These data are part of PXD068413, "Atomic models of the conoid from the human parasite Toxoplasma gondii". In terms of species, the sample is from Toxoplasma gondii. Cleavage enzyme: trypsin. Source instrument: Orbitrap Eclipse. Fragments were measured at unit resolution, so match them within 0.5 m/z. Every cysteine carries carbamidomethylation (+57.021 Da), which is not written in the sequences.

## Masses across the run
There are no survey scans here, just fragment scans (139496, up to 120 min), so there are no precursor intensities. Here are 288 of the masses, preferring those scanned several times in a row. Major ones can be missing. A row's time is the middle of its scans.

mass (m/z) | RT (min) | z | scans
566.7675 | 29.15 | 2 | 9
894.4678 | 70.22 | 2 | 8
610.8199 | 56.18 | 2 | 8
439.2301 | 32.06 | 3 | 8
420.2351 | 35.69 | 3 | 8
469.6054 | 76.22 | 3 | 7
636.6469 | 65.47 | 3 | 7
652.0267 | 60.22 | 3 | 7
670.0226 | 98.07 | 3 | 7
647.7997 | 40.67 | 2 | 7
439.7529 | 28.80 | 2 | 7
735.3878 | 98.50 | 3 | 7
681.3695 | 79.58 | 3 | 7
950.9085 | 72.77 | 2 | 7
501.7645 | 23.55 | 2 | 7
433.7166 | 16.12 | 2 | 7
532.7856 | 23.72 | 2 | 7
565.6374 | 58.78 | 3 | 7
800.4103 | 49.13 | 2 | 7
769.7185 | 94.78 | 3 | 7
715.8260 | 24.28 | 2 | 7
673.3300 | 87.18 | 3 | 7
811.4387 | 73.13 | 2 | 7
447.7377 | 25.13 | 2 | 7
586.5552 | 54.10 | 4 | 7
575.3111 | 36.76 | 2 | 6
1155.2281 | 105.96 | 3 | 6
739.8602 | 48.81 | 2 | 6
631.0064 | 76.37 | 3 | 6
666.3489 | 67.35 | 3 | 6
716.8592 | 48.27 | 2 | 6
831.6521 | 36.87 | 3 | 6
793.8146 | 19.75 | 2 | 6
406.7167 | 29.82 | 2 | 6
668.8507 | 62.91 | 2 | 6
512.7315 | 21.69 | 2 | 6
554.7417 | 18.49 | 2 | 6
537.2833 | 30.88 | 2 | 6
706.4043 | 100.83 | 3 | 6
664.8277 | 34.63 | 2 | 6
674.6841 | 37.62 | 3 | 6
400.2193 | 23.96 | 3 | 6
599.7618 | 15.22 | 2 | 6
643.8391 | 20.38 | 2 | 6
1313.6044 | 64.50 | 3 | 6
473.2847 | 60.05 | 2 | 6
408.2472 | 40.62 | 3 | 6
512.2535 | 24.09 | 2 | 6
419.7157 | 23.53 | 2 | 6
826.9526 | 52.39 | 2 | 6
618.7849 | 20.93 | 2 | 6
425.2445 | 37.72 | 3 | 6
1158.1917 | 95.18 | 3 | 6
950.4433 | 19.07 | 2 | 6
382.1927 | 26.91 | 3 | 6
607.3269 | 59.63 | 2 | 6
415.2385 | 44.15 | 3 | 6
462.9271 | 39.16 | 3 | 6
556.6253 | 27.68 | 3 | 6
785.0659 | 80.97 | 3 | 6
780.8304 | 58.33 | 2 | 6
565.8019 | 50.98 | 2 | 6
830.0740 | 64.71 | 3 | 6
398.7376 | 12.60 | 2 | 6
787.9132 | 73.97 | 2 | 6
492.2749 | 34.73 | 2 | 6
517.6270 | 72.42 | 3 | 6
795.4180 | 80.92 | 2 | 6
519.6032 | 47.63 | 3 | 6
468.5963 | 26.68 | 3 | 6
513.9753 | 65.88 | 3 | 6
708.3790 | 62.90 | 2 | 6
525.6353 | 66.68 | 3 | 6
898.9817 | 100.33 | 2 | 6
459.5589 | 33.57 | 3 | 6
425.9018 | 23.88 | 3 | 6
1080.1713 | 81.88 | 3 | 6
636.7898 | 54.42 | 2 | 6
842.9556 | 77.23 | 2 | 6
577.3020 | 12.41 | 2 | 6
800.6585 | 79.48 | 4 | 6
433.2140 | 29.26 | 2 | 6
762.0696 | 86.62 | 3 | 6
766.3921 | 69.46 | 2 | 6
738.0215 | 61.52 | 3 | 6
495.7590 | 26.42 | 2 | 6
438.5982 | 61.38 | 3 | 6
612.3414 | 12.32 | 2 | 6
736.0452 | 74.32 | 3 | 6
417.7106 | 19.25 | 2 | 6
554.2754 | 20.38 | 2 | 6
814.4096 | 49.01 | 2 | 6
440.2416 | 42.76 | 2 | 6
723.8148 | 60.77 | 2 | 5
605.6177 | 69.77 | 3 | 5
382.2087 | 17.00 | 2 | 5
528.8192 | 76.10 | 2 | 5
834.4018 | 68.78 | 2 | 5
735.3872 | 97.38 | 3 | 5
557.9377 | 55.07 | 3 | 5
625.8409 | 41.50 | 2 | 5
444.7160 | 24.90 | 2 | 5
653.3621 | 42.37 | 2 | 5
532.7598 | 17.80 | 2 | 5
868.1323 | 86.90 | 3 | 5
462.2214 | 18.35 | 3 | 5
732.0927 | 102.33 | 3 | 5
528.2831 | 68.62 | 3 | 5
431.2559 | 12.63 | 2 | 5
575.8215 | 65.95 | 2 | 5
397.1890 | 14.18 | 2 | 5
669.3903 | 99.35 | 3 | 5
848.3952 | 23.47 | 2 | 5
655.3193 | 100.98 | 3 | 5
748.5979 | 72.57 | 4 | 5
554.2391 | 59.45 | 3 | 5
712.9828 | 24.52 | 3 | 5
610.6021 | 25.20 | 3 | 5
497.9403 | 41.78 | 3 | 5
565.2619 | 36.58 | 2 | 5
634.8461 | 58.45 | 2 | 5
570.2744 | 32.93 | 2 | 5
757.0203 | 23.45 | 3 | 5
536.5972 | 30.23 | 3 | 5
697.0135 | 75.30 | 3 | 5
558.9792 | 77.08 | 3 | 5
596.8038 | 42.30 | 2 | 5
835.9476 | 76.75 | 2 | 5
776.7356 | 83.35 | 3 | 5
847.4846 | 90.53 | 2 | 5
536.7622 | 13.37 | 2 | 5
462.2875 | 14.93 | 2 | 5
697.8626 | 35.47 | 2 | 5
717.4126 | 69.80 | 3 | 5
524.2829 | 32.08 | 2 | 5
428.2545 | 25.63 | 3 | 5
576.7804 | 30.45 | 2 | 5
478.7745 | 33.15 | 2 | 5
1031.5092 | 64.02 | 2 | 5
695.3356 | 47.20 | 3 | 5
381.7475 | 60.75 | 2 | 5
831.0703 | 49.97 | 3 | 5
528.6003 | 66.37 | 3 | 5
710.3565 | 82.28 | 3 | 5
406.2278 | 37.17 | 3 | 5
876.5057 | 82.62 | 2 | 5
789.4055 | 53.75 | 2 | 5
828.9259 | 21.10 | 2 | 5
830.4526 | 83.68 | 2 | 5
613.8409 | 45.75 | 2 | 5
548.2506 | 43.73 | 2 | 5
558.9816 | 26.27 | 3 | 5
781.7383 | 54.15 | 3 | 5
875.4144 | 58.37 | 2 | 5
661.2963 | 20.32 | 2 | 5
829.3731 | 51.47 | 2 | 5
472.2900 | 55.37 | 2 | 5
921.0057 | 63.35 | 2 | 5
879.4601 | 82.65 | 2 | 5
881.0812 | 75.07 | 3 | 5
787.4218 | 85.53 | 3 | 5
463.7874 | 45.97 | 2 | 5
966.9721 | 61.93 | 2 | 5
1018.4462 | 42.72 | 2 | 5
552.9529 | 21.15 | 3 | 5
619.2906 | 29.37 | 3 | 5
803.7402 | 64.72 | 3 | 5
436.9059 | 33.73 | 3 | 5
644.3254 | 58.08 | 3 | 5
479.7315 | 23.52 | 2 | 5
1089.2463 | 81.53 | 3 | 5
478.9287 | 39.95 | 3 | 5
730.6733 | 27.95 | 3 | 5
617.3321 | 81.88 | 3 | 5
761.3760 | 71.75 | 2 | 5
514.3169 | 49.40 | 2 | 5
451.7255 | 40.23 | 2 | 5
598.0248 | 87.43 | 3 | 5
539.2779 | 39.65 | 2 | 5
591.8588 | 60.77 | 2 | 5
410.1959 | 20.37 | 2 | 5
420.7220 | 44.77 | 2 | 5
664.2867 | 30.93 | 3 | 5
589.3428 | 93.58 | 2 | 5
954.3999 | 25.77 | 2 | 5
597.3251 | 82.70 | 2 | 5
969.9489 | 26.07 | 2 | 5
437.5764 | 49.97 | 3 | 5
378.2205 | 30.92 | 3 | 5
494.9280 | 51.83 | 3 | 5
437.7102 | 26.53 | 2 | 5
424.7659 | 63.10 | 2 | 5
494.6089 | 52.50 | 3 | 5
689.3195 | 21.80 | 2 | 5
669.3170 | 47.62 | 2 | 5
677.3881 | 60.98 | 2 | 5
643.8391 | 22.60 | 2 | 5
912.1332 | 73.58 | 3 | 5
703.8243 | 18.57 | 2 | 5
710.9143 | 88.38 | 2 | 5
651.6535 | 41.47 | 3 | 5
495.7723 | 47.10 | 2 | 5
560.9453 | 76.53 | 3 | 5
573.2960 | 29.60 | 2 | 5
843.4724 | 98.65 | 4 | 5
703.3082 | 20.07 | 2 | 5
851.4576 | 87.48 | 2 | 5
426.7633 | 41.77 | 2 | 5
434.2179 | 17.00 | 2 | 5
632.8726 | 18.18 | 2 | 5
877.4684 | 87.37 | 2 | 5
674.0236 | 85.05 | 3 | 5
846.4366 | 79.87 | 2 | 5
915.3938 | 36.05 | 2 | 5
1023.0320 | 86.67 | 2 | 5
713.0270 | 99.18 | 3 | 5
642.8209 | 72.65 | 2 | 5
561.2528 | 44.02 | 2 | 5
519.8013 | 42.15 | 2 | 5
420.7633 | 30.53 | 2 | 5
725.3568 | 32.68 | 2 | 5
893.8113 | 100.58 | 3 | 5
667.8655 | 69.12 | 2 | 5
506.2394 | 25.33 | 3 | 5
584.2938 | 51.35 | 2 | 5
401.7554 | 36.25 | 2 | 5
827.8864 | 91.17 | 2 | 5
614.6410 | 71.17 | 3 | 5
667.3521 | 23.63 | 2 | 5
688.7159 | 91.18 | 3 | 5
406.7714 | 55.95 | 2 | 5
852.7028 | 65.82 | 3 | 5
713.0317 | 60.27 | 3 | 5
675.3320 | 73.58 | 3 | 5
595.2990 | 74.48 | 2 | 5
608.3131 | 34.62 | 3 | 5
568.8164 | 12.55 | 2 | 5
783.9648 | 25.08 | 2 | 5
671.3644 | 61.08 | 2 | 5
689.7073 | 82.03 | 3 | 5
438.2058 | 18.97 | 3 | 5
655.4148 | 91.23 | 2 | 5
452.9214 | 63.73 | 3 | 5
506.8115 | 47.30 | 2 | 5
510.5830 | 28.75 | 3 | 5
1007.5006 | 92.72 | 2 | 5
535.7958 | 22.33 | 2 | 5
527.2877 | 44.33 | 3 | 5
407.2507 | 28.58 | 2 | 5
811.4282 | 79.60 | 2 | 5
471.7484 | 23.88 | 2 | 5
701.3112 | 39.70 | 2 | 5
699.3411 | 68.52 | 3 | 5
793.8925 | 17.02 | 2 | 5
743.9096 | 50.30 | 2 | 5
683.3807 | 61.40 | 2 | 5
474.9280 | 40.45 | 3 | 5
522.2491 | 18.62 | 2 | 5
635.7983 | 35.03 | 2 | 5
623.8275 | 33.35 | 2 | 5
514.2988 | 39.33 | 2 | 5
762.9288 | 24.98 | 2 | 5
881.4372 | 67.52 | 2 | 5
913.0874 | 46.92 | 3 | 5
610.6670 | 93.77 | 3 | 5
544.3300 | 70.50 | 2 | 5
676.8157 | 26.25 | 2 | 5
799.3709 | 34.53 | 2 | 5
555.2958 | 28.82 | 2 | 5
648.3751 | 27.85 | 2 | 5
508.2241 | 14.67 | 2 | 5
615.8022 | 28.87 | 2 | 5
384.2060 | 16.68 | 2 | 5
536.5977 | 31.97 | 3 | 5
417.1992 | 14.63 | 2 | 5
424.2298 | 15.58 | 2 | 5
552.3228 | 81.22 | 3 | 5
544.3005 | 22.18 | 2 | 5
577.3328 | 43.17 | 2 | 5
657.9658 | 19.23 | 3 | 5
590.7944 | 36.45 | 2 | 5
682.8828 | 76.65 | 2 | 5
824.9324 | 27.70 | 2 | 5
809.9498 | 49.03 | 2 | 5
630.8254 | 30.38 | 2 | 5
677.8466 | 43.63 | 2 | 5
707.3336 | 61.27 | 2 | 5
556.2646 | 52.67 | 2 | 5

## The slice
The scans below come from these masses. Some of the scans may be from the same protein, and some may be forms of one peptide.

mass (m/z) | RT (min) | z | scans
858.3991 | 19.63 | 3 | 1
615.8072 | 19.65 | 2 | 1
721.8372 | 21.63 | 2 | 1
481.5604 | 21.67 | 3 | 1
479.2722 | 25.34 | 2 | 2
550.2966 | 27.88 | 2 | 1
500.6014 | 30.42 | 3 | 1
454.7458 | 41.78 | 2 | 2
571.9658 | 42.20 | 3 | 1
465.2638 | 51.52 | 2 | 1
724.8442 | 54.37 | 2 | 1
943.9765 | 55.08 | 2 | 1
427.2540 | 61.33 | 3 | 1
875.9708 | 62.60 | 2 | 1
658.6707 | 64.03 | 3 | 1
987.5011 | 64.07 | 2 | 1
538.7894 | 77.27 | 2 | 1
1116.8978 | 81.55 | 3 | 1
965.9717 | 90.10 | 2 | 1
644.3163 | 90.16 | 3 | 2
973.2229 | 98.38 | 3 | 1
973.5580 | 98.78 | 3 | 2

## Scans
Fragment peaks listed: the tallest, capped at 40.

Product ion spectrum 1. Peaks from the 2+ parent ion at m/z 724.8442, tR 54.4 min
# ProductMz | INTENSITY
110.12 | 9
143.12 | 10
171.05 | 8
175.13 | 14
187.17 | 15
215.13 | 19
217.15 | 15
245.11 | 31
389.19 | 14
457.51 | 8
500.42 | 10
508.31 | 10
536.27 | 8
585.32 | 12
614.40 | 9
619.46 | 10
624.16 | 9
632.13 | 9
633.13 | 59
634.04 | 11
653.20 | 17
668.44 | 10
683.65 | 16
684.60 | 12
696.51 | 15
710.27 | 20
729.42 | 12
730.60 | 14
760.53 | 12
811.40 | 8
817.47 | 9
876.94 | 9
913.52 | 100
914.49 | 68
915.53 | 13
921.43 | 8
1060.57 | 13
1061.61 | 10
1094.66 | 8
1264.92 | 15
First choice: GSPFFPSPSASPDR
Reliability: 0.99
From: non-specific serine/threonine protein kinase (TGME49_289050, S8EWT9)
Assignments: y1 (175.13), y7 (729.42), y9 (913.52), y9++ (457.51), y10 (1060.57), y12++ (653.20), y13++ (696.51), b4 (389.19), b5 (536.27), b8 (817.47), y6-H2O (614.40), a5 (508.31), y9 M+1 (914.49), y10 M+1 (1061.61)

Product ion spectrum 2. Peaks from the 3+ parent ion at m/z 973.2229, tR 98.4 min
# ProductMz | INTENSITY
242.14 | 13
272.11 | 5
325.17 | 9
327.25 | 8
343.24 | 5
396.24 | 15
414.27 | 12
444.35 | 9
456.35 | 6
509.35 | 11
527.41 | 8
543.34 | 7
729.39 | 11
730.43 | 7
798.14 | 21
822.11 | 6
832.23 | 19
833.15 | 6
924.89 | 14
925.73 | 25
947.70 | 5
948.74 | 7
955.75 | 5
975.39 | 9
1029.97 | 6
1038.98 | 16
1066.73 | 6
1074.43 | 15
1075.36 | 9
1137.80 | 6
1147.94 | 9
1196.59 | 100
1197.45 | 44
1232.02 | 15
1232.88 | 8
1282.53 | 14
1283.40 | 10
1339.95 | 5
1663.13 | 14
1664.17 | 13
First choice: ALGITAPFAQVGEPLLTTGRPPPPLYLK
Reliability: 0.90
From: non-specific serine/threonine protein kinase (TGME49_289050, S8EWT9)
Assignments: y7++ (414.27), y10 (1137.80), y12 (1339.95), y15 (1663.13), y15++ (832.23), y19++ (1038.98), y20++ (1074.43), y21++ (1147.94), y22++ (1196.59), y22+++ (798.14), y23++ (1232.02), y24++ (1282.53), b3 (242.14), b5 (456.35), b6 (527.41), y19-H2O++ (1029.97), b6-H2O (509.35), a4 (327.25), y8 or y17++ (924.89), y15 M+1 (1664.17)

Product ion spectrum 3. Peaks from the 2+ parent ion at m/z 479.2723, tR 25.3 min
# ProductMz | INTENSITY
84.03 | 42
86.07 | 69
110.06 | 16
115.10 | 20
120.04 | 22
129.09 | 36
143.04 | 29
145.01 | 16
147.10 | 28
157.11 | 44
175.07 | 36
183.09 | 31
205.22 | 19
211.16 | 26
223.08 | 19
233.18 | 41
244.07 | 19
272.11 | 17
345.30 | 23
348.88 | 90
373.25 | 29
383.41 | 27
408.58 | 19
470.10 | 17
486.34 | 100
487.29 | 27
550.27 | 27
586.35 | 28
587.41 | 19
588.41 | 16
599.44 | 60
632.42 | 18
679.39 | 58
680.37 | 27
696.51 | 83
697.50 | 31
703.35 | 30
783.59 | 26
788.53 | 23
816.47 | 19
First choice: SSSPLLTPR
Reliability: 0.99
From: non-specific serine/threonine protein kinase (TGME49_289050, S8EWT9)
Assignments: y2 (272.11), y3 (373.25), y4 (486.34), y5 (599.44), y6 (696.51), y6++ (348.88), y7 (783.59), b3-H2O (244.07), a2 (147.10), b2-H2O or y1-H2O (157.11), b2 or y1 (175.07), imm(L/I) (86.07), y4 M+1 (487.29), y6 M+1 (697.50)

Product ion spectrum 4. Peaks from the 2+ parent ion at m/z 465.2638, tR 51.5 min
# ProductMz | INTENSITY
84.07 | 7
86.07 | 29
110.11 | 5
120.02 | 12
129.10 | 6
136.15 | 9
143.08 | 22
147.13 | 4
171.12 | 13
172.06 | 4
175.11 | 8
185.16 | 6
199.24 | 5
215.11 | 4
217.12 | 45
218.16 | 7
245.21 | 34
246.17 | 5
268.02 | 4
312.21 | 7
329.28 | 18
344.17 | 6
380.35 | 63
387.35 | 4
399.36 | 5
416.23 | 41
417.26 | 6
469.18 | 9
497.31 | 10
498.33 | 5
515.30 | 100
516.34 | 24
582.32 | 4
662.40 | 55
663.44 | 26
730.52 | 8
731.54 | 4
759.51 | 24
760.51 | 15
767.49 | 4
First choice: GLPFVSPGR
Reliability: 0.99
From: non-specific serine/threonine protein kinase (TGME49_289050, S8EWT9)
Assignments: y1 (175.11), y3 (329.28), y4 (416.23), y5 (515.30), y6 (662.40), y7 (759.51), y7++ (380.35), b2 (171.12), y2-NH3 (215.11), y3-NH3 (312.21), y5-H2O (497.31), a2 (143.08), a4 (387.35), imm(L/I) (86.07), imm(F) (120.02), y4 M+1 (417.26), y5 M+1 (516.34), y6 M+1 (663.44), y7 M+1 (760.51)

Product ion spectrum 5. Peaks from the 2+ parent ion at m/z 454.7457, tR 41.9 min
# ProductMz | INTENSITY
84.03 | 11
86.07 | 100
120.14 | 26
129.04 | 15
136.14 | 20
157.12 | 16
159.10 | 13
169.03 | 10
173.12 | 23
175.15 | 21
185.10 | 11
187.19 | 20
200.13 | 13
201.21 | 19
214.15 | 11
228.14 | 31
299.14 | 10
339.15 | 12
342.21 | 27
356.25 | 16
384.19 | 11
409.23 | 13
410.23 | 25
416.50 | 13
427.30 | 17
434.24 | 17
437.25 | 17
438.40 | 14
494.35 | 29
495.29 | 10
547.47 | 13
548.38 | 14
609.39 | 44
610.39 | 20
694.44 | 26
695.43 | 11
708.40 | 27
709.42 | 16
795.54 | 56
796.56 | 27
First choice: LSVDTFAR
Reliability: 0.99
From: DUF1279 domain-containing protein (TGME49_277690, S8G1G2)
Assignments: y1 (175.15), y4 (494.35), y5 (609.39), y6 (708.40), y7 (795.54), b2 (201.21), y1-H2O (157.12), y2-H2O (228.14), a2 (173.12), imm(F) (120.14), y4 M+1 (495.29), y5 M+1 (610.39), y6 M+1 (709.42), y7 M+1 (796.56)

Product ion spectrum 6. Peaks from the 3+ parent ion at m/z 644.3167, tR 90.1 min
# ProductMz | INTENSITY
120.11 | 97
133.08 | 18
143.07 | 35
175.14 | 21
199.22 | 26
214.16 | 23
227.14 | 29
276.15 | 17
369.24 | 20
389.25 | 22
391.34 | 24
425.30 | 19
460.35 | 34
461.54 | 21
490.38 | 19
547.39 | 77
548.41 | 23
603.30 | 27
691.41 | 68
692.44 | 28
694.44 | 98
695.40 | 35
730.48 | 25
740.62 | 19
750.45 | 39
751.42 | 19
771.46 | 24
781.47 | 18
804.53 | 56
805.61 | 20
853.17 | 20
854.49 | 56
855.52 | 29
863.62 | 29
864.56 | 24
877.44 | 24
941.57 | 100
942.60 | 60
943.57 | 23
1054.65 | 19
First choice: AAAAGTASEFLSCFSAITR
Reliability: 0.99
From: non-specific serine/threonine protein kinase (TGME49_289050, S8EWT9)
Assignments: y1 (175.14), y2 (276.15), y3 (389.25), y4 (460.35), y5 (547.39), y6 (694.44), y7 (854.49), y8 (941.57), y9 (1054.65), b2 (143.07), b3 (214.16), b9 (730.48), b10 (877.44), b6-H2O (425.30), imm(F) (120.11), y5 M+1 (548.41), y6 M+1 (695.40), y7 M+1 (855.52), y8 M+1 (942.60)

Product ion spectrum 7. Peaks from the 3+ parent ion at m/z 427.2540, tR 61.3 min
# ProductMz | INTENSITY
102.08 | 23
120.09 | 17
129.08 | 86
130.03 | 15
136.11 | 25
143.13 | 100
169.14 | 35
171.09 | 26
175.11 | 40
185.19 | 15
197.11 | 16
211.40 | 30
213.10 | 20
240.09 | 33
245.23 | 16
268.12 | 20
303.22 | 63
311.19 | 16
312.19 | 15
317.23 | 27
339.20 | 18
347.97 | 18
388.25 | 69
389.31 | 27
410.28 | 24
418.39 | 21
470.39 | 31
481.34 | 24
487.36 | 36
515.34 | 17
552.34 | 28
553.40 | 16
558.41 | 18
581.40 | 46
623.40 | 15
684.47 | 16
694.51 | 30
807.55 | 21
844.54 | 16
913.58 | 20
First choice: AVPVAAAAAAVAAAR
Reliability: 0.99
From: non-specific serine/threonine protein kinase (TGME49_289050, S8EWT9)
Assignments: y1 (175.11), y3 (317.23), y4 (388.25), y5 (487.36), y6 (558.41), y11 (913.58), b2 (171.09), b3 (268.12), a2 (143.13), a3 (240.09), a5 (410.28), a6 (481.34)

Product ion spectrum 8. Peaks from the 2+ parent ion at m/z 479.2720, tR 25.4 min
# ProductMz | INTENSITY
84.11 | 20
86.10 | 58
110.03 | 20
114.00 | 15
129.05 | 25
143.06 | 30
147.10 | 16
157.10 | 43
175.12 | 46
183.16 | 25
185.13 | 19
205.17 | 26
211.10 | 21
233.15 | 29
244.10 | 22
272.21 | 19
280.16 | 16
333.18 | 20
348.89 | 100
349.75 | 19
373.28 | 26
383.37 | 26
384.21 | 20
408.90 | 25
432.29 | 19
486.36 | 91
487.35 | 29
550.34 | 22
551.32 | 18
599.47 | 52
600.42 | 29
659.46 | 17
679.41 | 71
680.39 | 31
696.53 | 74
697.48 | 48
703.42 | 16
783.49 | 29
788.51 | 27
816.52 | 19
Same precursor as scan 3 and at about the same time. Shared peaks include scan 3's y2, y3, y4, y5, y6 and y6++.
First choice: SSSPLLTPR
Reliability: 0.99
From: non-specific serine/threonine protein kinase (TGME49_289050, S8EWT9)
Assignments: y2 (272.21), y3 (373.28), y4 (486.36), y5 (599.47), y6 (696.53), y6++ (348.89), b3-H2O (244.10), a2 (147.10), b2-H2O or y1-H2O (157.10), y1 or b2 (175.12), y7 or b8 (783.49), imm(L/I) (86.10), y4 M+1 (487.35)

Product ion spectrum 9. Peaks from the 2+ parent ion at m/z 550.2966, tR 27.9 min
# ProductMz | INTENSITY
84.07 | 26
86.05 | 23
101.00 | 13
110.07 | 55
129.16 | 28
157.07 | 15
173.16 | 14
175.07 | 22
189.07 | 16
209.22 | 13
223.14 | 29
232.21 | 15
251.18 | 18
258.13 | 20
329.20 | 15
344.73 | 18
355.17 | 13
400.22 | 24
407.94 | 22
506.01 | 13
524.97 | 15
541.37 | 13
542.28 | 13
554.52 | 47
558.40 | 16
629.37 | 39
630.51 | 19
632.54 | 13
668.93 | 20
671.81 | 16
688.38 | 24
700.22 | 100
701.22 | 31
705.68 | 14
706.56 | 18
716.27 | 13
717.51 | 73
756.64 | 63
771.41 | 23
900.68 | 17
First choice: AADAAAAAVAAAR
Reliability: 0.99
From: non-specific serine/threonine protein kinase (TGME49_289050, S8EWT9)
Assignments: y1 (175.07), y6 (558.40), y7 (629.37), y8 (700.22), y9 (771.41), b3 (258.13), b4 (329.20), b5 (400.22), y1-H2O (157.07), precursor-H2O++ (541.37), y7 M+1 (630.51), y8 M+1 (701.22)

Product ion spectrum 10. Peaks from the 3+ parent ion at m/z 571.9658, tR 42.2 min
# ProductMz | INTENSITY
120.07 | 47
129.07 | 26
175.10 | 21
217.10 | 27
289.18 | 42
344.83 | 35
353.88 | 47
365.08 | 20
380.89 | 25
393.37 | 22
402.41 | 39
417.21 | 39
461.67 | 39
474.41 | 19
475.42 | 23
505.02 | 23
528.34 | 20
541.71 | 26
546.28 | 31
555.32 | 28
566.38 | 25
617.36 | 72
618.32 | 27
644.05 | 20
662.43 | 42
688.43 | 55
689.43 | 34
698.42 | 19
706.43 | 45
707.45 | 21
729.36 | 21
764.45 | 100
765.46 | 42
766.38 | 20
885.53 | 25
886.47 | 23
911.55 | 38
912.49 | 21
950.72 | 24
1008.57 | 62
First choice: HRPTLTPFFAEQGGR
Reliability: 0.99
From: non-specific serine/threonine protein kinase (TGME49_289050, S8EWT9)
Assignments: y1 (175.10), y3 (289.18), y4 (417.21), y5 (546.28), y6 (617.36), y7 (764.45), y8 (911.55), y9 (1008.57), y9++ (505.02), y10++ (555.32), y12++ (662.43), b6 (706.43), b6++ (353.88), b7++ (402.41), y5-H2O (528.34), b6-H2O (688.43), b7-H2O++ (393.37), precursor-H2O+++ (566.38), imm(F) (120.07), y6 M+1 (618.32), b6 M+1 (707.45), y7 M+1 (765.46), y8 M+1 (912.49)

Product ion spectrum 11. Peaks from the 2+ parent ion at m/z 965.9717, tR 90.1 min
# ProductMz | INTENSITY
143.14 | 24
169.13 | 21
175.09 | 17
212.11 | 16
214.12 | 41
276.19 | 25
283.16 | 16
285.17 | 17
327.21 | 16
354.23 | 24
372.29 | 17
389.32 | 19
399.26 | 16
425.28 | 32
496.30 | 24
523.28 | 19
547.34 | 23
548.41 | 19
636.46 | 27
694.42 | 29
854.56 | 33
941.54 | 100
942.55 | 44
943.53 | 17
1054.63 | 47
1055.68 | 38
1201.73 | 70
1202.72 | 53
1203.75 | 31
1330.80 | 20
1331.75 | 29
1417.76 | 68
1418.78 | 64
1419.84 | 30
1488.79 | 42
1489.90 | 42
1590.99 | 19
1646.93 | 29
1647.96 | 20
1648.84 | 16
The same neutral mass as scan 6, at another charge and at about the same time. Shared peaks include that scan's y1, y2, y3, y5, y6, y7, y8 and y9.
First choice: AAAAGTASEFLSCFSAITR
Reliability: 0.99
From: non-specific serine/threonine protein kinase (TGME49_289050, S8EWT9)
Assignments: y1 (175.09), y2 (276.19), y3 (389.32), y5 (547.34), y6 (694.42), y7 (854.56), y8 (941.54), y9 (1054.63), y10 (1201.73), y11 (1330.80), y12 (1417.76), y13 (1488.79), y15 (1646.93), b2 (143.14), b3 (214.12), b4 (285.17), y3-NH3 (372.29), b6-H2O (425.28), b7-H2O (496.30), y8 M+1 (942.55), y9 M+1 (1055.68), y10 M+1 (1202.72), y12 M+1 (1418.78), y13 M+1 (1489.90), y15 M+1 (1647.96)

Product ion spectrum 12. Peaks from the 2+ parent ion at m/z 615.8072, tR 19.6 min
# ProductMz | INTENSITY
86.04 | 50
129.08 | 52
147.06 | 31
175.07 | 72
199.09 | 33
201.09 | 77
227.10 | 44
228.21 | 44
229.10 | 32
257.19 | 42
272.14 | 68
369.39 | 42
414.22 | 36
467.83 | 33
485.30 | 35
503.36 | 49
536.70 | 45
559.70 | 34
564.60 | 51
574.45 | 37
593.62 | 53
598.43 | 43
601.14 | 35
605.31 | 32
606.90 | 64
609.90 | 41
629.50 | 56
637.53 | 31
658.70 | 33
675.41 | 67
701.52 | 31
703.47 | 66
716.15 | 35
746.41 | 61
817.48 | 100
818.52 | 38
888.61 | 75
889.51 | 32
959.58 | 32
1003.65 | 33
First choice: AEAAAAAATAAADR
Reliability: 0.99
From: non-specific serine/threonine protein kinase (TGME49_289050, S8EWT9)
Assignments: y1 (175.07), y5 (503.36), y7 (675.41), y8 (746.41), y9 (817.48), y10 (888.61), y11 (959.58), b2 (201.09), b3 (272.14), b5 (414.22), b6 (485.30), precursor-H2O++ (606.90), y9 M+1 (818.52), y10 M+1 (889.51)

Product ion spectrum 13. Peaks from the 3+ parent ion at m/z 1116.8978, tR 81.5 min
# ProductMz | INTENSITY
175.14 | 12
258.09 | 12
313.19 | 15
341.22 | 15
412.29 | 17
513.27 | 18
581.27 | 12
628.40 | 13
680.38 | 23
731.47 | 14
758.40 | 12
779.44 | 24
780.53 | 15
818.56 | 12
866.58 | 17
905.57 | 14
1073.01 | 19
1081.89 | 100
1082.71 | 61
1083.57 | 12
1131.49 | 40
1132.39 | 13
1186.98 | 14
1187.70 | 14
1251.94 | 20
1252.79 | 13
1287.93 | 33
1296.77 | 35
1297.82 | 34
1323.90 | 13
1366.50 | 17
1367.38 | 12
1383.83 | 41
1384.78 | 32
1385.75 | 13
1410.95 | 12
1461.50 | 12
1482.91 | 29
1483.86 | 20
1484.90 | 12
First choice: TGVTATSSAALQVPGSDSHVVSPFFSSPTISGTR
Reliability: 0.90
From: non-specific serine/threonine protein kinase (TGME49_289050, S8EWT9)
Assignments: y1 (175.14), y7 (731.47), y8 (818.56), y9 (905.57), y12 (1296.77), y13 (1383.83), y14 (1482.91), y21++ (1081.89), y22++ (1131.49), y24++ (1251.94), y27++ (1366.50), b3 (258.09), b13 (1187.70), b4-H2O (341.22), b5-H2O (412.29), b6-H2O (513.27), b9-H2O (758.40), y12 M+1 (1297.82), y13 M+1 (1384.78), y14 M+1 (1483.86)

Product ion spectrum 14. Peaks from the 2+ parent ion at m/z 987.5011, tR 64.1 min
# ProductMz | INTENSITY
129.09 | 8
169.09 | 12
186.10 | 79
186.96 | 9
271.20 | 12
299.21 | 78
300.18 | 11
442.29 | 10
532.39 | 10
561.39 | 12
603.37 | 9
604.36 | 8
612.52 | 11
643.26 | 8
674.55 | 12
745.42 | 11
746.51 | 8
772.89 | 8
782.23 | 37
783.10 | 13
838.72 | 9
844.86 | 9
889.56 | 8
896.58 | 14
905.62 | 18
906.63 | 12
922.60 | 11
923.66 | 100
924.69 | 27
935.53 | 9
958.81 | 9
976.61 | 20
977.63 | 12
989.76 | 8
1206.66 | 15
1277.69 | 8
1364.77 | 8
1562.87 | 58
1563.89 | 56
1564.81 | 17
First choice: ANILPTSATEACAAAAATAAK
Reliability: 0.99
From: non-specific serine/threonine protein kinase (TGME49_289050, S8EWT9)
Assignments: y6 (532.39), y7 (603.37), y8 (674.55), y9 (745.42), y10 (905.62), y11 (976.61), y13 (1206.66), y14 (1277.69), y15 (1364.77), y17 (1562.87), y17++ (782.23), y18++ (838.72), b2 (186.10), b3 (299.21), y1-H2O (129.09), y17-H2O++ (772.89), b2-NH3 (169.09), a3 or y3-H2O (271.20), y10 M+1 (906.63), y11 M+1 (977.63), y17 M+1 (1563.89)

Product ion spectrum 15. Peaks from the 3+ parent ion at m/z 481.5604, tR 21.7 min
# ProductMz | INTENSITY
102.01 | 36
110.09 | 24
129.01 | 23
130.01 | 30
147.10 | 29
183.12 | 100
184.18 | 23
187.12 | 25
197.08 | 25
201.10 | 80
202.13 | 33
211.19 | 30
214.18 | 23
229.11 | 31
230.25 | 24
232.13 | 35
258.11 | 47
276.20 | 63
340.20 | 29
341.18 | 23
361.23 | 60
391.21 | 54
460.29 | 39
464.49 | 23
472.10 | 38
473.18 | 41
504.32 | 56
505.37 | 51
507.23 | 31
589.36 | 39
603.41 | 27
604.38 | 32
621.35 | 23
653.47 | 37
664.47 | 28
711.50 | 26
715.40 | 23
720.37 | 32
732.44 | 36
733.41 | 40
First choice: AWTHADTAEVEGR
Reliability: 0.99
From: non-specific serine/threonine protein kinase (TGME49_289050, S8EWT9)
Assignments: y2 (232.13), y3 (361.23), y4 (460.29), y5 (589.36), b2 (258.11), y2-H2O (214.18), imm(H) (110.09)

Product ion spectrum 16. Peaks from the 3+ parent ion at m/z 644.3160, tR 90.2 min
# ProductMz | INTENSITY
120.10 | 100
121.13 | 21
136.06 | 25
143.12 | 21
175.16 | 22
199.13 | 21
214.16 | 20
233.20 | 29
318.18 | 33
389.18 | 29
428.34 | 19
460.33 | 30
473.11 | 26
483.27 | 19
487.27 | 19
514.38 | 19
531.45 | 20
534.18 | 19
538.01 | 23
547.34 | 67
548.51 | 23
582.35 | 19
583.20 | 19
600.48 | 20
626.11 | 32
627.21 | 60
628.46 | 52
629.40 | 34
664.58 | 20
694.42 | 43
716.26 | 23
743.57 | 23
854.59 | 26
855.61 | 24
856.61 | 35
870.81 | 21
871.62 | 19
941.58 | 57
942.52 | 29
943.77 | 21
Same precursor as scan 6 and at about the same time. Recurring here: that scan's b3, y1, y3, y4, y5, y6, y7 and y8.
First choice: AAAAGTASEFLSCFSAITR
Reliability: 0.99
From: non-specific serine/threonine protein kinase (TGME49_289050, S8EWT9)
Assignments: y1 (175.16), y3 (389.18), y4 (460.33), y5 (547.34), y6 (694.42), y7 (854.59), y8 (941.58), b2 (143.12), b3 (214.16), b7 (514.38), imm(F) (120.10), y5 M+1 (548.51), y8 M+1 (942.52)

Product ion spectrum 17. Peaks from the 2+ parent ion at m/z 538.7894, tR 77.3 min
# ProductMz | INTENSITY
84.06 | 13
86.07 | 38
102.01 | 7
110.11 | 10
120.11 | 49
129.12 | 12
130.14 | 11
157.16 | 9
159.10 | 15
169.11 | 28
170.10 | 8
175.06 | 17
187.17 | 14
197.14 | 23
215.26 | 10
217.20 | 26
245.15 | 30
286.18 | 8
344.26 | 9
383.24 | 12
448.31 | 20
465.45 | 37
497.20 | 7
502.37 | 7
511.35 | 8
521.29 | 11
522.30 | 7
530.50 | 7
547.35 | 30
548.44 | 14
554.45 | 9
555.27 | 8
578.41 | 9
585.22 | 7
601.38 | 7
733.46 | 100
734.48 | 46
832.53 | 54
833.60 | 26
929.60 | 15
First choice: FPVWVLCR
Reliability: 0.99
From: non-specific serine/threonine protein kinase (TGME49_289050, S8EWT9)
Assignments: y1 (175.06), y3 (448.31), y4 (547.35), y5 (733.46), y6 (832.53), y7 (929.60), y7++ (465.45), b2 (245.15), b3 (344.26), y1-H2O (157.16), a2 (217.20), a4 (502.37), a5 (601.38), imm(L/I) (86.07), imm(W) (159.10), y4 M+1 (548.44), y5 M+1 (734.48), y6 M+1 (833.60)

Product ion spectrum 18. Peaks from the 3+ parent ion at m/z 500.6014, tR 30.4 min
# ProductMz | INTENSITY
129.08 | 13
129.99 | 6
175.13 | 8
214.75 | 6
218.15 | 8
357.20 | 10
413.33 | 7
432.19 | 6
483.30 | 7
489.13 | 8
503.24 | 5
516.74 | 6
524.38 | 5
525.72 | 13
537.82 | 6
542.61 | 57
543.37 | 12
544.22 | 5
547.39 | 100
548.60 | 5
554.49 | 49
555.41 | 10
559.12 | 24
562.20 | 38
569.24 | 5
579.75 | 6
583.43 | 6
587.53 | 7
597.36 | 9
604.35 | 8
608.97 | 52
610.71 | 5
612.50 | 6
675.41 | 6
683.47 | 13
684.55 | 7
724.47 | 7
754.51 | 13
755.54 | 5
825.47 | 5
Compared with scan 12, this peptide measures about 269.18 Da heavier. Recurring here: scan 12's y1, y5 and y7. Shifted by that mass: scan 12's b5 to 683.47 (b7 here), b6 to 754.51 (b8 here).
First choice: IRAEAAAAAATAAADR
Reliability: 0.99
From: non-specific serine/threonine protein kinase (TGME49_289050, S8EWT9)
Assignments: y1 (175.13), y4 (432.19), y5 (503.24), y6 (604.35), y7 (675.41), b6 (612.50), b7 (683.47), b8 (754.51), b9 (825.47), b9++ (413.33), b5-NH3 (524.38), b12-H2O++ (525.72), b7 M+1 (684.55), b8 M+1 (755.54)

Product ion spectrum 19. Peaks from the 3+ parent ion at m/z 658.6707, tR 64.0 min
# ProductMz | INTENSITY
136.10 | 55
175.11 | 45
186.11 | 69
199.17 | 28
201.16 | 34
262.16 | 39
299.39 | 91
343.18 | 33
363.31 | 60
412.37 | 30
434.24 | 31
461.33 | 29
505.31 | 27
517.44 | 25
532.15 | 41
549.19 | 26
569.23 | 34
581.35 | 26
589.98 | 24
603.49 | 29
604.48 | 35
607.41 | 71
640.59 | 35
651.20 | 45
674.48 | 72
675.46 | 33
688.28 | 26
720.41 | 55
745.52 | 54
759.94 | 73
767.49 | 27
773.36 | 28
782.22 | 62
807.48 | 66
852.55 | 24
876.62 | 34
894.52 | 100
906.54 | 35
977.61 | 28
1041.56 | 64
The same neutral mass as scan 14, in a different charge state and at about the same time. Shared peaks include scan 14's b2, b3, y6, y7, y8, y9 and y17++.
First choice: ANILPTSATEACAAAAATAAK
Reliability: 0.90
From: non-specific serine/threonine protein kinase (TGME49_289050, S8EWT9)
Assignments: y5 (461.33), y6 (532.15), y7 (603.49), y8 (674.48), y9 (745.52), y17++ (782.22), b2 (186.11), b3 (299.39), b4 (412.37), b13++ (651.20), b9-NH3 (852.55), y17-H2O++ or y17-NH3++ (773.36), y8 M+1 (675.46)

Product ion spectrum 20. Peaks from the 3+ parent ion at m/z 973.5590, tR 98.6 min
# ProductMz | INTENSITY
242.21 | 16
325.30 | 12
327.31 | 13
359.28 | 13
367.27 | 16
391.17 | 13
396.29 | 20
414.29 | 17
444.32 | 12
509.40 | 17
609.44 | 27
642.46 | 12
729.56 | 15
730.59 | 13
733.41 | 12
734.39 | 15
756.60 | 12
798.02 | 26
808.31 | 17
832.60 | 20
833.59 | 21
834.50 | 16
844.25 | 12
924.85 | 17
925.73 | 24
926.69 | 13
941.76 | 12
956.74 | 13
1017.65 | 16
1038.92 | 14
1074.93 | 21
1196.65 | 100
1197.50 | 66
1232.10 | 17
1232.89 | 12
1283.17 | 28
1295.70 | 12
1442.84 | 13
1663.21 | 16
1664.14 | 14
First choice: ALGITAPFAQVGEPLLTTGRPPPPLYLK as its M+1 isotope
Reliability: 0.85
From: non-specific serine/threonine protein kinase (TGME49_289050, S8EWT9)
Assignments: y8 (924.85), y15 (1663.21), y19++ (1038.92), y22++ (1196.65), y22+++ (798.02), y23++ (1232.10), b3 (242.21), b15++ (733.41), b6-H2O (509.40), a4 (327.31), y15 M+1 (1664.14)

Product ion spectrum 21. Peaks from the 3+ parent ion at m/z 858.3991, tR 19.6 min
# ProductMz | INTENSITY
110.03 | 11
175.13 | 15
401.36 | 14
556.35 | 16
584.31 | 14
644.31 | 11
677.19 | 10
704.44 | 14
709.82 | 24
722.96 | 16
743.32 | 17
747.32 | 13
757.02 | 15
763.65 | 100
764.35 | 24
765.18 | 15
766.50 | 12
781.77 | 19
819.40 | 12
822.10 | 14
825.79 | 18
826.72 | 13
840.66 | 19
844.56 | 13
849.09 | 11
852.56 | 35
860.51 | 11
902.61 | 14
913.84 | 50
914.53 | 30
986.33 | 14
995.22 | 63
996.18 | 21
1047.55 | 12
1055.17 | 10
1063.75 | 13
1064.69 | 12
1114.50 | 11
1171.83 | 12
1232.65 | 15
First choice: TEDTHYGQDHRGDTNNSALITAR as its M+1 isotope
Reliability: 0.90
From: non-specific serine/threonine protein kinase (TGME49_289050, S8EWT9)
Assignments: y1 (175.13), y6 (644.31), y12 (1232.65), y14++ (763.65), y17++ (913.84), y18++ (995.22), y19++ (1063.75), y20++ (1114.50), y20+++ (743.32), y21++ (1171.83), y21+++ (781.77), b5 (584.31), b6 (747.32), b9 (1047.55), b13++ (757.02), b8-H2O (914.53), y5-NH3 or a5 (556.35), imm(H) (110.03)

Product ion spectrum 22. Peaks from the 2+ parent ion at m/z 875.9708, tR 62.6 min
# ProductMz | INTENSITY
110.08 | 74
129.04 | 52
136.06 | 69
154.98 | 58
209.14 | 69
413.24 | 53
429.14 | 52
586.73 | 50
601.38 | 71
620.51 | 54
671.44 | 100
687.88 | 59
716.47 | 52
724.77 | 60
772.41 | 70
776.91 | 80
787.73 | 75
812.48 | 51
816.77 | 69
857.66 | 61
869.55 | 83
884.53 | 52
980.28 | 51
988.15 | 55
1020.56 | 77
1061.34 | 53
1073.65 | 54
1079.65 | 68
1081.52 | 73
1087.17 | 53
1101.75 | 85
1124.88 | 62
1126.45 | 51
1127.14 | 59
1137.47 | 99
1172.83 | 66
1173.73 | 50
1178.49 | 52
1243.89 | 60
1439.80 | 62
First choice: TPLPVAADTLTPASPGSR
Reliability: 0.90
From: non-specific serine/threonine protein kinase (TGME49_289050, S8EWT9)
Assignments: y7 (671.44), y8 (772.41), y11 (1101.75), y12 (1172.83), y13 (1243.89), y15 (1439.80), y12 M+1 (1173.73)

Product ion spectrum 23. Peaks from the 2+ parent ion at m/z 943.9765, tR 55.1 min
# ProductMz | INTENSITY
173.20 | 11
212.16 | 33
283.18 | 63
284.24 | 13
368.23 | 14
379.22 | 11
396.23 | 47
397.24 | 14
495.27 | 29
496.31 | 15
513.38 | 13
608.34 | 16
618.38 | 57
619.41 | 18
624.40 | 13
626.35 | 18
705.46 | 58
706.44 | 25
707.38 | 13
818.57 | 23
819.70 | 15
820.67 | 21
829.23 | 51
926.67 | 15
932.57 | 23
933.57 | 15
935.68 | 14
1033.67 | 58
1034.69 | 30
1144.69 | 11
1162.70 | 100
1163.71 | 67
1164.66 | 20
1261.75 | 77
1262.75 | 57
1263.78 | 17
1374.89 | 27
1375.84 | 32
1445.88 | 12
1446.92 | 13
First choice: TEPNALVETNLSPTSTGR
Reliability: 0.99
From: non-specific serine/threonine protein kinase (TGME49_289050, S8EWT9)
Assignments: y6 (618.38), y7 (705.46), y8 (818.57), y9 (932.57), y10 (1033.67), y11 (1162.70), y12 (1261.75), y13 (1374.89), y14 (1445.88), y16++ (829.23), b5 (513.38), b6 (626.35), y11-H2O (1144.69), b5-H2O (495.27), b6-H2O (608.34), y6 M+1 (619.41), y7 M+1 (706.44), y8 M+1 (819.70), y9 M+1 (933.57), y10 M+1 (1034.69), y11 M+1 (1163.71), y12 M+1 (1262.75), y14 M+1 (1446.92)

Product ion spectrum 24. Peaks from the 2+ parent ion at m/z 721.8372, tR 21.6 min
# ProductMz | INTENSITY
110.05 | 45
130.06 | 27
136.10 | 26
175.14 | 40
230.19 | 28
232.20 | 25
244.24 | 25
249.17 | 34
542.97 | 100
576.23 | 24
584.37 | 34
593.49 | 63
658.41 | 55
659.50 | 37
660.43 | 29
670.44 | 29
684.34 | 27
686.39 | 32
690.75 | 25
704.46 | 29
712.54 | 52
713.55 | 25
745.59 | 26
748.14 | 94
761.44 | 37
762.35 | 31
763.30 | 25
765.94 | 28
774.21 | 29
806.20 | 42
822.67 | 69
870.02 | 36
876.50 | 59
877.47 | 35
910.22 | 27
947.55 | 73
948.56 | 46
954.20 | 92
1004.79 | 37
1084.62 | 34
First choice: AWTHADTAEVEGR
Reliability: 0.99
From: non-specific serine/threonine protein kinase (TGME49_289050, S8EWT9)
Assignments: y1 (175.14), y2 (232.20), y6 (660.43), y7 (761.44), y8 (876.50), y9 (947.55), y10 (1084.62), y10++ (542.97), y11++ (593.49), y12++ (686.39), a2 (230.19), imm(H) (110.05), y8 M+1 (877.47), y9 M+1 (948.56)

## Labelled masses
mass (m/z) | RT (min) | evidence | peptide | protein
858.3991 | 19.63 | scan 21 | TEDTHYGQDHRGDTNNSALITAR as its M+1 isotope | non-specific serine/threonine protein kinase (S8EWT9)
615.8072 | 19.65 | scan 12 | AEAAAAAATAAADR | non-specific serine/threonine protein kinase (S8EWT9)
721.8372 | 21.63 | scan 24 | AWTHADTAEVEGR | non-specific serine/threonine protein kinase (S8EWT9)
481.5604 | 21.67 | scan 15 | AWTHADTAEVEGR | non-specific serine/threonine protein kinase (S8EWT9)
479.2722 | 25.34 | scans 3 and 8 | SSSPLLTPR | non-specific serine/threonine protein kinase (S8EWT9)
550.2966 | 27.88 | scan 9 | AADAAAAAVAAAR | non-specific serine/threonine protein kinase (S8EWT9)
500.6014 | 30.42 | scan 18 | IRAEAAAAAATAAADR | non-specific serine/threonine protein kinase (S8EWT9)
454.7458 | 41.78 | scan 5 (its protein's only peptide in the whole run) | LSVDTFAR | DUF1279 domain-containing protein (S8G1G2) (rests on one peptide)
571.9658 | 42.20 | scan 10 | HRPTLTPFFAEQGGR | non-specific serine/threonine protein kinase (S8EWT9)
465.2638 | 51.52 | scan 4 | GLPFVSPGR | non-specific serine/threonine protein kinase (S8EWT9)
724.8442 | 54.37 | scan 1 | GSPFFPSPSASPDR | non-specific serine/threonine protein kinase (S8EWT9)
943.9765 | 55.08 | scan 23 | TEPNALVETNLSPTSTGR | non-specific serine/threonine protein kinase (S8EWT9)
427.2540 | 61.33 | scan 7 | AVPVAAAAAAVAAAR | non-specific serine/threonine protein kinase (S8EWT9)
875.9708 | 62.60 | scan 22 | TPLPVAADTLTPASPGSR | non-specific serine/threonine protein kinase (S8EWT9)
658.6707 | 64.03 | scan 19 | ANILPTSATEACAAAAATAAK | non-specific serine/threonine protein kinase (S8EWT9)
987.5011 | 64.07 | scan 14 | ANILPTSATEACAAAAATAAK | non-specific serine/threonine protein kinase (S8EWT9)
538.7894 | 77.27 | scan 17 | FPVWVLCR | non-specific serine/threonine protein kinase (S8EWT9)
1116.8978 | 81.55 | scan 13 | TGVTATSSAALQVPGSDSHVVSPFFSSPTISGTR | non-specific serine/threonine protein kinase (S8EWT9)
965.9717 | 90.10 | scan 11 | AAAAGTASEFLSCFSAITR | non-specific serine/threonine protein kinase (S8EWT9)
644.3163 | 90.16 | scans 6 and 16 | AAAAGTASEFLSCFSAITR | non-specific serine/threonine protein kinase (S8EWT9)
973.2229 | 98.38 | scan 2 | ALGITAPFAQVGEPLLTTGRPPPPLYLK | non-specific serine/threonine protein kinase (S8EWT9)
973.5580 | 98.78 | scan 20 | ALGITAPFAQVGEPLLTTGRPPPPLYLK as its M+1 isotope | non-specific serine/threonine protein kinase (S8EWT9)

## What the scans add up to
- Scans 1, 2, 3, 4, 6, 7, 8, 9, 10, 11, 12, 13, 14, 15, 16, 17, 18, 19, 20, 21, 22, 23 and 24: 17 peptides of non-specific serine/threonine protein kinase (TGME49_289050, S8EWT9). These scans cover residues 1726-1739, 1757-1774, 1782-1802, 1818-1851, 2005-2013, 2023-2038, 2058-2070, 2114-2128, 2131-2149, 2205-2213, 2234-2251, 2284-2321, 2371-2383, 2408-2415 and 2730-2757 of its 2887 residues.